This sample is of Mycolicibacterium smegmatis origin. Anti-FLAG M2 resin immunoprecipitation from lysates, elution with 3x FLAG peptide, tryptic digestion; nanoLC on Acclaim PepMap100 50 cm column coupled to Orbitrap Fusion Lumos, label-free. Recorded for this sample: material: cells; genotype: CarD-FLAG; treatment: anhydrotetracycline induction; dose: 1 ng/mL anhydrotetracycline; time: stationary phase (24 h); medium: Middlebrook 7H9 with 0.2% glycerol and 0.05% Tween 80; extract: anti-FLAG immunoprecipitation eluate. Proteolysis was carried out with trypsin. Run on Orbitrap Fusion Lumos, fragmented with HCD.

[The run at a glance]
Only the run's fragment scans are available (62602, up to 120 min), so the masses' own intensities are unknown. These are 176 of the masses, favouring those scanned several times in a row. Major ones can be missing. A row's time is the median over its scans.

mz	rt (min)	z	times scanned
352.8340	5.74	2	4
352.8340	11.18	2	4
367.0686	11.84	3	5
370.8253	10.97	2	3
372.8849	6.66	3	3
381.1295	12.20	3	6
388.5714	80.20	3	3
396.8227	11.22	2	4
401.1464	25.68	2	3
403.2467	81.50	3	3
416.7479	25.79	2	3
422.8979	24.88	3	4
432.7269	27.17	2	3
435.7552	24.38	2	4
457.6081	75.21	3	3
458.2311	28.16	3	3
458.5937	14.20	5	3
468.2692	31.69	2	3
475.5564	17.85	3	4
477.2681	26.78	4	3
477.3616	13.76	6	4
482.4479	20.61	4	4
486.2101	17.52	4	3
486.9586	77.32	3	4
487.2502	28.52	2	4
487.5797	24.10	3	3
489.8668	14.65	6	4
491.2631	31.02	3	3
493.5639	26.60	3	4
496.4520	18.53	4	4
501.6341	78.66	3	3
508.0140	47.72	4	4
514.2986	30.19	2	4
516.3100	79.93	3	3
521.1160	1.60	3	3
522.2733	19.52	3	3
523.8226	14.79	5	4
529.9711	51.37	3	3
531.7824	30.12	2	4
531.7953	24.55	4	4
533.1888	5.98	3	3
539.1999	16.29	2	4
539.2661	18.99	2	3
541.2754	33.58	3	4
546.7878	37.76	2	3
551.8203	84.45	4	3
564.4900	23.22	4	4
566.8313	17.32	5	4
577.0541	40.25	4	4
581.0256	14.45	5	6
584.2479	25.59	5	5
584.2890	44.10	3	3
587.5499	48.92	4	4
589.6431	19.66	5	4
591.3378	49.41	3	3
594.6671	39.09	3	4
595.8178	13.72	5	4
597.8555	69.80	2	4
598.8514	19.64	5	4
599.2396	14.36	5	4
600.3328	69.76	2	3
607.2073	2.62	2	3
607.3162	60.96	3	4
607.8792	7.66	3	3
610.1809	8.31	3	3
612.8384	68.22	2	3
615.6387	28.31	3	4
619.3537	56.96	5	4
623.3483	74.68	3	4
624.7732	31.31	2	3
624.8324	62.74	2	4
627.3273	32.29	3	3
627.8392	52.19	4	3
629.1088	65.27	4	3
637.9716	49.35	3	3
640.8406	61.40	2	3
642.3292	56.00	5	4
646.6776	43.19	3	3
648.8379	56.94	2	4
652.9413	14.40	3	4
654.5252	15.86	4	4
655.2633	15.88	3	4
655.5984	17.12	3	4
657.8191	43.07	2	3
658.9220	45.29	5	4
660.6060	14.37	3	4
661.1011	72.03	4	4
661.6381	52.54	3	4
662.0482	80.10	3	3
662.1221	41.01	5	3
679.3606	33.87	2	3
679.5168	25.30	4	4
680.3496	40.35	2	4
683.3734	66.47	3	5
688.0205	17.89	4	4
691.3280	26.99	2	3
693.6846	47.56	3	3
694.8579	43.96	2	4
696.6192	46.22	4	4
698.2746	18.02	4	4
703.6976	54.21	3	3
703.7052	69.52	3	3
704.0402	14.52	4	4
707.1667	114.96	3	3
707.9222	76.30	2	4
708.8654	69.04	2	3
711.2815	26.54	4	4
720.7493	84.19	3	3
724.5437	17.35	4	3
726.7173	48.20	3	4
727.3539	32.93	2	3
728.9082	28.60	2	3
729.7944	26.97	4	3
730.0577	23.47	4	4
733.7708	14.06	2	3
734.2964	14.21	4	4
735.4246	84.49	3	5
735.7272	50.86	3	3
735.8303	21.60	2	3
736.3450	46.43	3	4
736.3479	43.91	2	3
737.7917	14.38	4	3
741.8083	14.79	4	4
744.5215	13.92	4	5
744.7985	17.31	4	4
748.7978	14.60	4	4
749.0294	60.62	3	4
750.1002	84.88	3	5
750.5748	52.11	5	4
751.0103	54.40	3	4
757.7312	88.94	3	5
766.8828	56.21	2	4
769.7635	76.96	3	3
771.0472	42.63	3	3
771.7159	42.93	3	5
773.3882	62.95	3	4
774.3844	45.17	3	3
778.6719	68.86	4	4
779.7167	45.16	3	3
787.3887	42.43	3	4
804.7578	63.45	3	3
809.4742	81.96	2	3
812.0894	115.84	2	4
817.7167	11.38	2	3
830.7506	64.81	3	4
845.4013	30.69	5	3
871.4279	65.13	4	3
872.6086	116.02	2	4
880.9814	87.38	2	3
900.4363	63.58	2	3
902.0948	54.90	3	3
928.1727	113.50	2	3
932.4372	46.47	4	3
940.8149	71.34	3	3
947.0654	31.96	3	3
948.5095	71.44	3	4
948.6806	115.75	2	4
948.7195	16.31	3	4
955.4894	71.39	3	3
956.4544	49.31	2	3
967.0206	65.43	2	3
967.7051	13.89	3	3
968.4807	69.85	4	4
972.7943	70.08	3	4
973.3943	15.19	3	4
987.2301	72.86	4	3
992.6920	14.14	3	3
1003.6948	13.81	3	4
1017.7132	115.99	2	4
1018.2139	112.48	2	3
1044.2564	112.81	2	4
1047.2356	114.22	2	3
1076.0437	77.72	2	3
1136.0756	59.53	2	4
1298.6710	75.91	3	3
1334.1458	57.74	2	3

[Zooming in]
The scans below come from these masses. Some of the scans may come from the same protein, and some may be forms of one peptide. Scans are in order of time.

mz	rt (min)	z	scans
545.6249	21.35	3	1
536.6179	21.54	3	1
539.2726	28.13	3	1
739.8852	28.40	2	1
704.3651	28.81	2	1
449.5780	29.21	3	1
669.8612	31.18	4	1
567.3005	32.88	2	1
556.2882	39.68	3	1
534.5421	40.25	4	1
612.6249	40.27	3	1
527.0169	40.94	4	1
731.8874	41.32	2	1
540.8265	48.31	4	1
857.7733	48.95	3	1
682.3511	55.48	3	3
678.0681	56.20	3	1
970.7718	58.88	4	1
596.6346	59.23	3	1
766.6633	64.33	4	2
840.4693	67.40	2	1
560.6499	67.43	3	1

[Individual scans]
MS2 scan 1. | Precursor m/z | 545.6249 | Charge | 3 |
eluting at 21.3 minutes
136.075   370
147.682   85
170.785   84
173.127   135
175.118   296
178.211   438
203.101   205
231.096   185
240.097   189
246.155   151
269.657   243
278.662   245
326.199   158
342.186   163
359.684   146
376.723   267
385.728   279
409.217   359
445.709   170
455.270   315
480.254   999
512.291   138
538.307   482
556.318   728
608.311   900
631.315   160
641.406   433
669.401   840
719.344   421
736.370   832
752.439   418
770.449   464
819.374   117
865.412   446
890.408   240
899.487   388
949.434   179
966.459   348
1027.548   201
Annotated peaks: y1 +R = 175.12, y2 +A = 246.16, y3 +Y = 409.22, y4 +A = 480.25, y5 +Q = 608.31, y6 +Q = 736.37, y7 +E = 865.41, y8 +T = 966.46, b3 +RGQ = 342.19, b4 +L = 455.27, b5 +T = 556.32, b5^2 = 278.66, b6 +I = 669.40, b7 +T = 770.45, b7^2 = 385.73, b8 +E = 899.49, b9 +Q = 1027.55, y6-NH3 = 719.34, y8-NH3 = 949.43, b5-H2O = 538.31, b5-H2O^2 = 269.66, b6-H2O^2 = 326.20, b7-H2O = 752.44, b7-H2O^2 = 376.72, a6 = 641.41, internal TE-CO = 203.10, internal TE = 231.10, immonium Y = 136.08
Proposed peptides:
#1 RGQLTITEQQAYAR - 0.99

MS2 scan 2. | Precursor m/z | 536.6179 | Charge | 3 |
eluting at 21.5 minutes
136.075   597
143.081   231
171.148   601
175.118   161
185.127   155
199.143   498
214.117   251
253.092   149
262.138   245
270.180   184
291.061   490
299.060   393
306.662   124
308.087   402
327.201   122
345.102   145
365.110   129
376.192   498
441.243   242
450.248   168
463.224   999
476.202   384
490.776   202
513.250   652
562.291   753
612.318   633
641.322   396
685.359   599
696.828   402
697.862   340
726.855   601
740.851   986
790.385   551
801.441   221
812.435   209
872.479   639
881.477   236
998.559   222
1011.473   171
Annotated peaks: y1 +R = 175.12, y8 = 1011.47, y11^2 +AAK = 641.32, y12^2 +L = 697.86, b2 +AA = 143.08, b3 +A = 214.12, b4 +L = 327.20, immonium Y = 136.08
Proposed peptides:
#1 AAALAAKQETDSYIR - 0.90
Likely also present: RSEIAQLTVVGSHGR, charge 3, m/z 537.30; its peaks: y5 = 513.25, y6 = 612.32, b6 = 685.36, y8 = 812.44, b9 = 998.56

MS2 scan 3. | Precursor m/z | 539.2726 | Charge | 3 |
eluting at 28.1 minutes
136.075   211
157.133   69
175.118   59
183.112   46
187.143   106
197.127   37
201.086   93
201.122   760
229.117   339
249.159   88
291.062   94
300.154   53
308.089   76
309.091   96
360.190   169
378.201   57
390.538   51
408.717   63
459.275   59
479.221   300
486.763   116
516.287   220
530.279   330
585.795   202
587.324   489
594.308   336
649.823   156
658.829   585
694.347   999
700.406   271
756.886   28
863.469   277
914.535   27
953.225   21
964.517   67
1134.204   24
Annotated peaks: y1 +R = 175.12, y4 +RAG = 459.28, y7^2 +ELD = 408.72, y9^2 +GV = 486.76, y10^2 +S = 530.28, y11^2 +Q = 594.31, y12^2 +E = 658.83, y13^2 +A = 694.35, b2 +DL = 229.12, b3 +A = 300.15, y11-NH3^2 = 585.80, y12-H2O^2 = 649.82, a2 = 201.12, internal AE = 201.09
Proposed peptides:
#1 DLAEQSGVELDRAGR - 0.99

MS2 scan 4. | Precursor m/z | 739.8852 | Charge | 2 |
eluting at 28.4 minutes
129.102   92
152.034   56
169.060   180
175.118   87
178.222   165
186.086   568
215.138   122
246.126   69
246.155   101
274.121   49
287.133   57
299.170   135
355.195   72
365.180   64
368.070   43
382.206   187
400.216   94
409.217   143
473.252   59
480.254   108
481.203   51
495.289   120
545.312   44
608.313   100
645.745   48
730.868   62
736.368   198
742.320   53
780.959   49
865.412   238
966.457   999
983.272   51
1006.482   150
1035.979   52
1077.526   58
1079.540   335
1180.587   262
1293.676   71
Compared with scan 1, the neutral mass is about 156.10 Da lighter. Recurring here: that scan's y1, y2, y3, y4, y5, y6, y7 and y8. Moved by the same mass: scan 1's b3 to 186.09 (b2 here), b4 to 299.17 (b3 here), b5 to 400.22 (b4 here).
Annotated peaks: y1 +R = 175.12, y2 +A = 246.16, y3 +Y = 409.22, y4 +A = 480.25, y5 +Q = 608.31, y6 +Q = 736.37, y7 +E = 865.41, y8 +T = 966.46, y9 +I = 1079.54, y10 +T = 1180.59, y11 +L = 1293.68, b2 +GQ = 186.09, b3 +L = 299.17, b4 +T = 400.22, b2-NH3 = 169.06, b4-H2O = 382.21, b5-H2O = 495.29, precursor-H2O^2 = 730.87, internal LT = 215.14
Proposed peptides:
#1 GQLTITEQQAYAR - 0.99

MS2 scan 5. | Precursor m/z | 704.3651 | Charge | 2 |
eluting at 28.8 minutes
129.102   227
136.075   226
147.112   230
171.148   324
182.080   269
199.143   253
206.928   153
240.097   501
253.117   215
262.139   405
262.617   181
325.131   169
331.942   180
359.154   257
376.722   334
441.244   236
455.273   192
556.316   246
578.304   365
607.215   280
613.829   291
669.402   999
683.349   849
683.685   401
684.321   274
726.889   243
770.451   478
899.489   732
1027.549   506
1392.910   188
Against scan 1, this peptide measures about 227.14 Da lighter. The peaks in common include that scan's b4, b5, b6, b7, b8 and b9. Moved by the same mass: scan 1's y3 to 182.08 (y1 here), y4 to 253.12 (y2 here).
Annotated peaks: y1 +Y = 182.08, y2 +A = 253.12, b4 = 455.27, b5 +T = 556.32, b6 +I = 669.40, b7 +T = 770.45, b8 +E = 899.49, b9 +Q = 1027.55, b10^2 +Q = 578.30, b11^2 +A = 613.83, b7-H2O^2 = 376.72, b8-H2O^2 = 441.24, internal TEQ = 359.15, immonium Y = 136.08
Proposed peptides:
#1 RGQLTITEQQAY - 0.99

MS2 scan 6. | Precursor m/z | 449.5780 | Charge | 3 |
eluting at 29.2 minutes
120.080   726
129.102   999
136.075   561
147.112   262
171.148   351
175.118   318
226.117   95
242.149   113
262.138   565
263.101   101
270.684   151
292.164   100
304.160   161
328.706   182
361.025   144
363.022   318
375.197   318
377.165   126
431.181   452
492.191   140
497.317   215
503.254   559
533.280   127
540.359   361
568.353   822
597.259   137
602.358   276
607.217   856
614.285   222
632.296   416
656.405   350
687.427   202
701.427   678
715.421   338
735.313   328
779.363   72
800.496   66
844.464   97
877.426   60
Annotated peaks: y1 +R = 175.12, y2 +E = 304.16, y3 +A = 375.20, y4 +Q = 503.25, y5 +E = 632.30, y6 +F = 779.36, b5 = 497.32, b6 +A = 568.35, b7 +F = 715.42, b8 +E = 844.46, y5-H2O = 614.29, a6 = 540.36, a7 = 687.43, internal LGA = 242.15, immonium F = 120.08
Proposed peptides:
#1 GRILGAFEQAER - 0.99

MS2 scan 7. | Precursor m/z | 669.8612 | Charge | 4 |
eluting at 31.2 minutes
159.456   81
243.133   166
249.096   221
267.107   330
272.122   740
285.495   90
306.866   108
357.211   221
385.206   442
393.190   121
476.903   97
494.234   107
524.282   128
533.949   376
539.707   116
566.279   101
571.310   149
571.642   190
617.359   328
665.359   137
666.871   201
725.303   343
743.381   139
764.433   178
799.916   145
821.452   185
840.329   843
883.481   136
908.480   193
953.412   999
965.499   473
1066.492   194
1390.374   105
Annotated peaks: y7 = 617.36, y8 +F = 764.43, y9 +G = 821.45, y10 +S = 908.48, y11 +G = 965.50, b2 +(+42.01)-SH = 267.11, b14^2 = 743.38, b15^2 +I = 799.92, b16^3 +I = 571.31, b2-H2O = 249.10, precursor-H2O^4 = 665.36, internal LTAA = 357.21, b16^3 M+1 = 571.64
Proposed peptides:
#1 (+42.01)-SHPGATASDRHKVVIIGSGFGGLTAAK - 0.90

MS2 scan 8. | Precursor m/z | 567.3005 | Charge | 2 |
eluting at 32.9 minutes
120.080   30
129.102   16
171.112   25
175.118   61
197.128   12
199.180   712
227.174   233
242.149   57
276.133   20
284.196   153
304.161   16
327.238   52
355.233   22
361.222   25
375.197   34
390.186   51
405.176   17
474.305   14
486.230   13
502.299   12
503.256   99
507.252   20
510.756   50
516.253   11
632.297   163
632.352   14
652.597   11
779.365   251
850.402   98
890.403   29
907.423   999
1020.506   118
Against scan 6, the neutral mass is about 213.13 Da lighter. Recurring here: scan 6's y1, y2, y3, y4, y5 and y6. Shifted by that mass: scan 6's b5 to 284.20 (b3 here), b6 to 355.23 (b4 here), b7 to 502.30 (b5 here).
Annotated peaks: y1 +R = 175.12, y2 +E = 304.16, y3 +A = 375.20, y4 +Q = 503.26, y5 +E = 632.30, y6 +F = 779.37, y6^2 = 390.19, y7 +A = 850.40, y8 +G = 907.42, y9 +L = 1020.51, y9^2 = 510.76, b2 +IL = 227.17, b3 +G = 284.20, b4 +A = 355.23, b5 +F = 502.30, y4-NH3 = 486.23, y8-NH3 = 890.40, a2 = 199.18, a4 = 327.24, a5 = 474.31, internal LG = 171.11, internal LGA = 242.15, internal GAF = 276.13, internal FEQ = 405.18, immonium F = 120.08
Proposed peptides:
#1 ILGAFEQAER - 0.99

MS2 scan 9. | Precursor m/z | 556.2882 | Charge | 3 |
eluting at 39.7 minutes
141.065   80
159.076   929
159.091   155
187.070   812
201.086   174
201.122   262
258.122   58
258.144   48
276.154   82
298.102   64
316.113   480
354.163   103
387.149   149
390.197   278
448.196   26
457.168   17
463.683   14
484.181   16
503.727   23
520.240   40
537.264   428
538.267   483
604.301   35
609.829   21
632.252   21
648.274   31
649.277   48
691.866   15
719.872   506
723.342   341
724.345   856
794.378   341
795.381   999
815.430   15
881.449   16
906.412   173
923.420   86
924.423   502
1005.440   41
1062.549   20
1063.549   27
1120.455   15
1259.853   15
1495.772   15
Annotated peaks: y5 = 604.30, y9 = 1062.55, y10^2 +R = 609.83, y12^2 +GY = 719.87, b7 = 815.43, b9 +FT = 1063.55, a2 = 201.12, a3 = 258.14
Proposed peptides:
#1 DLGYRPLFTTEQAR - 0.90

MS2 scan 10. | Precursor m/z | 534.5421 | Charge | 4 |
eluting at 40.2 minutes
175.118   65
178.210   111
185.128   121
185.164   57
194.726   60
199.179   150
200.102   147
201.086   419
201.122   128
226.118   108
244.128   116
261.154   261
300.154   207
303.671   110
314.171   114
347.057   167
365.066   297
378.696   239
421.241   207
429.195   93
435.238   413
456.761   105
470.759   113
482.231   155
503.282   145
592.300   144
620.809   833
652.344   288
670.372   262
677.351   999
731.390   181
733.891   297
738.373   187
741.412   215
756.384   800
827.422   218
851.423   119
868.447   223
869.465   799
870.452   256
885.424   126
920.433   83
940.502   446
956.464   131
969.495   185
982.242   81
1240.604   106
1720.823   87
Annotated peaks: y2 +NK = 261.15, y4 +LE = 503.28, y6 +ID = 731.39, y7 +H = 868.45, y8 +T = 969.50, y10^2 +DV = 592.30, y11 +G = 1240.60, y11^2 = 620.81, y12^2 +L = 677.35, y13^2 +L = 733.89, y2-NH3 = 244.13, y7-NH3 = 851.42, b6-NH3 = 652.34
Proposed peptides:
#1 QKNAQVLLGDVTHIDLENK - 0.99

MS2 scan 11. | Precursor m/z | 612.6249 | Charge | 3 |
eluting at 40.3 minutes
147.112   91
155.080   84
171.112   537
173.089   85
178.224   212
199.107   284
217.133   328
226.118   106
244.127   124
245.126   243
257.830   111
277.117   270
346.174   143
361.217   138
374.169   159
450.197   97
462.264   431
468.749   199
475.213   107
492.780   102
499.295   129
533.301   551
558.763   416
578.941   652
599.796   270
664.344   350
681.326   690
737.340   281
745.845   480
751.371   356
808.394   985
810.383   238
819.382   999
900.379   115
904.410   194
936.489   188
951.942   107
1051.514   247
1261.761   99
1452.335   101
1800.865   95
Annotated peaks: y3 +VSR = 361.22, y4 +T = 462.26, y5 +A = 533.30, y6 +M = 664.34, y7 +S = 751.37, y8 +G = 808.39, y9 +K = 936.49, y9^2 = 468.75, y10 +D = 1051.51, y11^2 +F = 599.80, y12^2 +Y = 681.33, y13^2 +E = 745.85, y14^2 +F = 819.38, y15^3 +P = 578.94, b2 +TP = 199.11, b3 +F = 346.17, b4 +E = 475.21, b7 +YFD = 900.38, y2-NH3 = 245.13, y13-NH3^2 = 737.34, y14-H2O^2 = 810.38, a2 = 171.11, internal AT-H2O = 155.08, internal AT = 173.09, internal DK = 244.13, internal FE = 277.12, internal PFE = 374.17
Proposed peptides:
#1 TPFEYFDKGSMATVSR - 0.99

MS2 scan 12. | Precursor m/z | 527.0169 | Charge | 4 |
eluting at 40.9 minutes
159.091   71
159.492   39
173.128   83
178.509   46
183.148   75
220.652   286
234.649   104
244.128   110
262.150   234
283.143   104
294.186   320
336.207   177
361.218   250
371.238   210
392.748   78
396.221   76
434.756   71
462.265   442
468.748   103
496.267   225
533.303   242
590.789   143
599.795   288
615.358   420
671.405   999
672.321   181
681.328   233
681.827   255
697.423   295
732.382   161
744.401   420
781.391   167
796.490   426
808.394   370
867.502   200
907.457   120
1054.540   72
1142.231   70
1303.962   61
Relative to scan 11, the neutral mass is about 269.19 Da heavier. Recurring here: scan 11's y3, y4, y5, y8, y9^2, y11^2 and y12^2. Shifted by that mass: scan 11's b3 to 615.36 (b5 here), b4 to 744.40 (b6 here).
Annotated peaks: y2 +SR = 262.15, y3 +V = 361.22, y4 +T = 462.27, y5 +A = 533.30, y8 +GSM = 808.39, y9^2 +K = 468.75, y11^2 +FD = 599.80, y12^2 +Y = 681.33, b3 +IRT = 371.24, b4^2 +P = 234.65, b5 +F = 615.36, b6 +E = 744.40, b7 +Y = 907.46, b8 +F = 1054.54, y11-H2O^2 = 590.79, y12-H2O^2 = 672.32, internal DK = 244.13, y12^2 M+1 = 681.83
Proposed peptides:
#1 IRTPFEYFDKGSMATVSR - 0.99

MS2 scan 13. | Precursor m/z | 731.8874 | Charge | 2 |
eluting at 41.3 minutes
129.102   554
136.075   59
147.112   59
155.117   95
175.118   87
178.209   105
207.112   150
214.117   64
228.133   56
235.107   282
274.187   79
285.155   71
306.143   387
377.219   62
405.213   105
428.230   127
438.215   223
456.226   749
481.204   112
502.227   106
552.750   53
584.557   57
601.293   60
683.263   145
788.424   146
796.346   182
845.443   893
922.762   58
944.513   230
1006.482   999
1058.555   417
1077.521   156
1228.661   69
Annotated peaks: y1 +R = 175.12, y2 +V = 274.19, y7 = 788.42, y8 +G = 845.44, y9 +V = 944.51, y10 +N = 1058.56, y12 +AV = 1228.66, b2 +SF = 235.11, b3 +A = 306.14, b4 +V = 405.21, b5-NH3 = 502.23, b6-NH3 = 601.29, a2 = 207.11, a4 = 377.22, internal VN = 214.12, internal NL = 228.13, internal AVN = 285.16
Proposed peptides:
#1 SFAVNVGGTENLVR - 0.99

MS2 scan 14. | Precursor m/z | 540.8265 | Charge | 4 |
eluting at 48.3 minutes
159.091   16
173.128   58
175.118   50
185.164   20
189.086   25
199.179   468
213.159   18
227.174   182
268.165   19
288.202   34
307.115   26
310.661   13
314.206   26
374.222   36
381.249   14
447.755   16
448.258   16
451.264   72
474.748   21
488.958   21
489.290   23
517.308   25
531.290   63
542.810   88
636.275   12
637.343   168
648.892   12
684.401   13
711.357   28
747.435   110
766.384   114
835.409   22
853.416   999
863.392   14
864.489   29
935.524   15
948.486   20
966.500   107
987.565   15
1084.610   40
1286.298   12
Annotated peaks: y9 = 987.57, y10 +P = 1084.61, y10^2 = 542.81, y12^2 +VL = 648.89, y13^2 +A = 684.40, y14^3 +P = 488.96, b2 +VI = 213.16, a2 = 185.16, y14^3 M+1 = 489.29
Proposed peptides:
#1 VILLDAAPAVLPPMGEKLGKK - 0.90
Likely also present: LLSEWYLR, charge 2, m/z 540.30; its peaks: y1 = 175.12, b2 = 227.17, y2 = 288.20, b3 = 314.21, y3 = 451.26, y4 = 637.34, y5 = 766.38, y6 = 853.42, y7 = 966.50

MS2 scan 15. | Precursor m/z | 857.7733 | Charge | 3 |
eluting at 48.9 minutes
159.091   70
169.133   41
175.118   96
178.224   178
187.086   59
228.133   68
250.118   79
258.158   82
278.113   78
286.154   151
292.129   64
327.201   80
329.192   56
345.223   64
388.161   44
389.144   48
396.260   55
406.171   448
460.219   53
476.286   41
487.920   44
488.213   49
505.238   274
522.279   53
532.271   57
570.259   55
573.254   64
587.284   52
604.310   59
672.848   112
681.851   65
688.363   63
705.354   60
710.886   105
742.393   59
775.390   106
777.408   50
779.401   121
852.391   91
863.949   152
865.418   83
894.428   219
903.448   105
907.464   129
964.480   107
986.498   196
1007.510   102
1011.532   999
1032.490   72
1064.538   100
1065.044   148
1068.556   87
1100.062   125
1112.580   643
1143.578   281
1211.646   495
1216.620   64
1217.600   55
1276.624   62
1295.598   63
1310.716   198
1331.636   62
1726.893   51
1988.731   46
Annotated peaks: y1 +R = 175.12, y4 +ELD = 532.27, y6 +GV = 688.36, y7 +S = 775.39, y8 +Q = 903.45, y9 +E = 1032.49, y11 +LA = 1216.62, y12 +D = 1331.64, y16 = 1726.89, y16^2 = 863.95, y17^2 +S = 907.46, y19^2 +SA = 986.50, y21^2 +GV = 1064.54, y22^2 +A = 1100.06, y23^2 +S = 1143.58, b2 +VW = 286.15, b12 = 1112.58, a2 = 258.16, internal AGV = 228.13, internal PLGK = 396.26, immonium W = 159.09, y21^2 M+1 = 1065.04
Proposed peptides:
#1 VWSAGVSASPLGKDLAEQSGVELDR - 0.99
Likely also present: NYQVVTPTAWNIGPR, charge 2, m/z 858.45; its peaks: b2 = 278.11, y3 = 329.19, b3 = 406.17, b4 = 505.24, b5 = 604.31, b6 = 705.35, y6 = 742.39, y9 = 1011.53, y11 = 1211.65, y12 = 1310.72

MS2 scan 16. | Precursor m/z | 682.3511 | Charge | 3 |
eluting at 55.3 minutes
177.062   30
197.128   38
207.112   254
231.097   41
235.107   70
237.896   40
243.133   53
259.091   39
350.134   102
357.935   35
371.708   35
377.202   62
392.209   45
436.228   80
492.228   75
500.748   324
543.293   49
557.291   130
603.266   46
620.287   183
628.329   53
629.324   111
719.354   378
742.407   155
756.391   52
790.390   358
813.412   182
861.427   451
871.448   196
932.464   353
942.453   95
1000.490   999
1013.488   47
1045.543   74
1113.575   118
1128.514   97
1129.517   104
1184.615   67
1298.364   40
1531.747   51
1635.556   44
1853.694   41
Annotated peaks: y3 +TEK = 377.20, y4 +D = 492.23, y5 +Q = 620.29, y6 +V = 719.35, y7 +A = 790.39, y8 +A = 861.43, y9 +A = 932.46, y10 +I = 1045.54, b5 = 629.32, b6 +L = 742.41, b6^2 = 371.71, b7 +E = 871.45, b7^2 = 436.23, b8 +E = 1000.49, b8^2 = 500.75, b9 +I = 1113.58, b9^2 = 557.29, b10 +A = 1184.62, b11^2 +A = 628.33, internal TE = 231.10, internal IE = 243.13, internal EE = 259.09
Proposed peptides:
#1 TRIEELEEIAAAVQDTEK - 0.99
Likely also present: SFDAEGFADYLK, charge 2, m/z 681.81; its peaks: b2 = 235.11, b3 = 350.13, y6 = 756.39, y7 = 813.41, y8 = 942.45, y9 = 1013.49, y10 = 1128.51

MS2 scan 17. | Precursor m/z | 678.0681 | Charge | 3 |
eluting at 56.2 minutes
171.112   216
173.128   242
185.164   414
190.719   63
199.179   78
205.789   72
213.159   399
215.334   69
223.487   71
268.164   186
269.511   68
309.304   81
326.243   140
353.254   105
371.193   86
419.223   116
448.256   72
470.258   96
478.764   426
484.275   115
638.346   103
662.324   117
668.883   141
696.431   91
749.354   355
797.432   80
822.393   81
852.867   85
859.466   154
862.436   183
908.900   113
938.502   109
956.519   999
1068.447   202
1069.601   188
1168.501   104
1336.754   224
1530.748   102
Against scan 14, the neutral mass is about 128.09 Da lighter. Shared peaks include scan 14's b2. Moved by the same mass, divided by the ion's charge: scan 14's y9 to 859.47 (y8 here), y10 to 956.52 (y9 here), y10^2 to 478.76 (y9^2 here).
Annotated peaks: y8 = 859.47, y9 +P = 956.52, y9^2 = 478.76, y10 +L = 1069.60, y13 +PAV = 1336.75, y13^2 = 668.88, y16^2 +DAA = 797.43, b2 +VI = 213.16, b3 +L = 326.24, b7 = 696.43, y9-H2O = 938.50, a2 = 185.16, internal AV = 171.11, internal PAV = 268.16, internal LDAA = 371.19
Proposed peptides:
#1 VILLDAAPAVLPPMGEKLGK - 0.90

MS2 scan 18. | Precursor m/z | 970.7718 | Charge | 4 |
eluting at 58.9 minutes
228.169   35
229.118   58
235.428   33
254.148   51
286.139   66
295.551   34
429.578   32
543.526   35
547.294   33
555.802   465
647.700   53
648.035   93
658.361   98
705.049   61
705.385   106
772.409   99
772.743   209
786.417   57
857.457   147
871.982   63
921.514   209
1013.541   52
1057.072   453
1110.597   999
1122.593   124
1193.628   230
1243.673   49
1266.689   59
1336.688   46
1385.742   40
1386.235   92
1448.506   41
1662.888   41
Annotated peaks: y7 = 658.36, y8 +Q = 786.42, y9 +A = 857.46, y11 +GV = 1013.54, y12 +P = 1110.60, y12^2 = 555.80, y14 +GV = 1266.69, b2 +VK = 228.17, b16^2 = 871.98, b17^2 +V = 921.51, b18^3 +V = 647.70, b20^2 +GD = 1057.07, b20^3 = 705.05, b21^2 +M = 1122.59, b22^3 +A = 772.41, b23^2 +A = 1193.63, b27^2 = 1385.74, y12-NH3^2 = 547.29, internal DL = 229.12, internal GVP = 254.15, internal VEG = 286.14, b18^3 M+1 = 648.04, b20^3 M+1 = 705.39, b22^3 M+1 = 772.74, b27^2 M+1 = 1386.24
Proposed peptides:
#1 VKVQPDLTLPGHPNVFVVGDMAAVEGVPGVAQGAIQGGR - 0.90

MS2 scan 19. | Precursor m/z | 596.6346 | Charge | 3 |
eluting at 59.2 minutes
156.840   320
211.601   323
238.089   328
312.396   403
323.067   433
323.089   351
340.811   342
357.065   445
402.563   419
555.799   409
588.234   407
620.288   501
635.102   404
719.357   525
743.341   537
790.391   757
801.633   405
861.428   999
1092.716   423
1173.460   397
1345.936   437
Relative to scan 16, this peptide measures about 257.15 Da lighter. Shared peaks include scan 16's y5, y6, y7 and y8. Shifted by that mass: that scan's b8 to 743.34 (b6 here).
Annotated peaks: y5 = 620.29, y6 +V = 719.36, y7 +A = 790.39, y8 +A = 861.43, b6 = 743.34
Proposed peptides:
#1 IEELEEIAAAVQDTEK - 0.90

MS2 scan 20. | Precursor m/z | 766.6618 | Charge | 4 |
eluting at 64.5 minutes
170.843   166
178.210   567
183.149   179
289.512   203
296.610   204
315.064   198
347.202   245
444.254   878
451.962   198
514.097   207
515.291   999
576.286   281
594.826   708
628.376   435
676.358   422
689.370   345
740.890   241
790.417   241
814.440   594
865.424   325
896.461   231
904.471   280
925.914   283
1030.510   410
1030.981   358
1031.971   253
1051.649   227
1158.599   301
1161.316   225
Annotated peaks: y3 +ATR = 347.20, y4 +P = 444.25, y5 +A = 515.29, y6 +I = 628.38, y8 +GE = 814.44, y10 +SE = 1030.51, b7 = 865.42, b10^2 +PLL = 594.83, b11^2 +Y = 676.36, b16^2 = 904.47
Proposed peptides:
#1 TTHHLFQPLLYQVATGIISEGEIAPATR - 0.90

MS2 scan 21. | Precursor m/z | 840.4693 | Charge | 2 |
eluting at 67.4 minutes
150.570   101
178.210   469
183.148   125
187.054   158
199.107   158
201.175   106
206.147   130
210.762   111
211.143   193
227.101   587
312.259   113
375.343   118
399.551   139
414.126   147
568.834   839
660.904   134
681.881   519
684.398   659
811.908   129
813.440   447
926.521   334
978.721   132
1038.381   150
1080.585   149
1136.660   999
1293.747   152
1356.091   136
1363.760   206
Annotated peaks: y6 = 684.40, y7 +E = 813.44, y8 +L = 926.52, y10 +PL = 1136.66, y10^2 = 568.83, y12^2 +PE = 681.88, internal IP-CO = 183.15, internal PE-CO = 199.11, internal IP = 211.14, internal PE = 227.10
Proposed peptides:
#1 FGIPEPLLEPLAVER - 0.90

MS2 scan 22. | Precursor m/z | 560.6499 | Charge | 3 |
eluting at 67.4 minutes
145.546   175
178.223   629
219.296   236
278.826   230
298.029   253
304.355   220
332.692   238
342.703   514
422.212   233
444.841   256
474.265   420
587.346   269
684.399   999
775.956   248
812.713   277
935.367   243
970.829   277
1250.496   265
Annotated peaks: y4 = 474.27, y5 +L = 587.35, y6 +P = 684.40, y6^2 = 342.70
Proposed peptides:
#1 FGIPEPLLEPLAVER - 0.60
#2 something else - 0.40

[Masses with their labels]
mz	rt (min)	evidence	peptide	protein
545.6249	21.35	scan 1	RGQLTITEQQAYAR	ndh
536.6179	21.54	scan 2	AAALAAKQETDSYIR	SHOCT domain-containing protein (I7GFL0)
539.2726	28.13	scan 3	DLAEQSGVELDRAGR	ndh
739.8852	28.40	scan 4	GQLTITEQQAYAR	ndh
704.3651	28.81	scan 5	RGQLTITEQQAY	ndh
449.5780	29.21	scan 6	GRILGAFEQAER	ndh
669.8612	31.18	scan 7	(+42.01)-SHPGATASDRHKVVIIGSGFGGLTAAK	ndh
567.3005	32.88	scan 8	ILGAFEQAER	ndh
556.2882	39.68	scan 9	DLGYRPLFTTEQAR	3-beta hydroxysteroid dehydrogenase/isomerase family protein (A0R2T6)
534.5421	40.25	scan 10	QKNAQVLLGDVTHIDLENK	ndh
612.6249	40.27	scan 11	TPFEYFDKGSMATVSR	ndh
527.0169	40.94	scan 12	IRTPFEYFDKGSMATVSR	ndh
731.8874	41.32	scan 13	SFAVNVGGTENLVR	3-beta hydroxysteroid dehydrogenase/isomerase family protein (A0R2T6)
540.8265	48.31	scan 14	VILLDAAPAVLPPMGEKLGKK	ndh
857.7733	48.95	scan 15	VWSAGVSASPLGKDLAEQSGVELDR	ndh
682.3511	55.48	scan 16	TRIEELEEIAAAVQDTEK	ndh
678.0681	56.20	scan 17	VILLDAAPAVLPPMGEKLGK	ndh
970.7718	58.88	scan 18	VKVQPDLTLPGHPNVFVVGDMAAVEGVPGVAQGAIQGGR	ndh
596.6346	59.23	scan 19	IEELEEIAAAVQDTEK	ndh
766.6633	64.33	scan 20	TTHHLFQPLLYQVATGIISEGEIAPATR	ndh
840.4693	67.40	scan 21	FGIPEPLLEPLAVER	3-beta hydroxysteroid dehydrogenase/isomerase family protein (A0R2T6)
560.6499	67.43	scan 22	FGIPEPLLEPLAVER (uncertain)	3-beta hydroxysteroid dehydrogenase/isomerase family protein (A0R2T6), if the peptide is right

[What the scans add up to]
- Scans 1, 3, 4, 5, 6, 7, 8, 10, 11, 12, 14, 15, 16, 17, 18, 19 and 20: 17 peptides of NADH:ubiquinone reductase (non-electrogenic) (ndh, A0QYD6). These scans cover residues 2-28, 43-70, 76-94, 146-157, 208-228, 272-338, 355-372 and 423-454 of its 457 residues.
- Scans 9, 13 and 21: 3 peptides of 3-beta hydroxysteroid dehydrogenase/isomerase family protein (MSMEG_5228, A0R2T6). These scans cover residues 97-110, 293-307 and 322-335 of its 356 residues. Scan 22 may belong here too.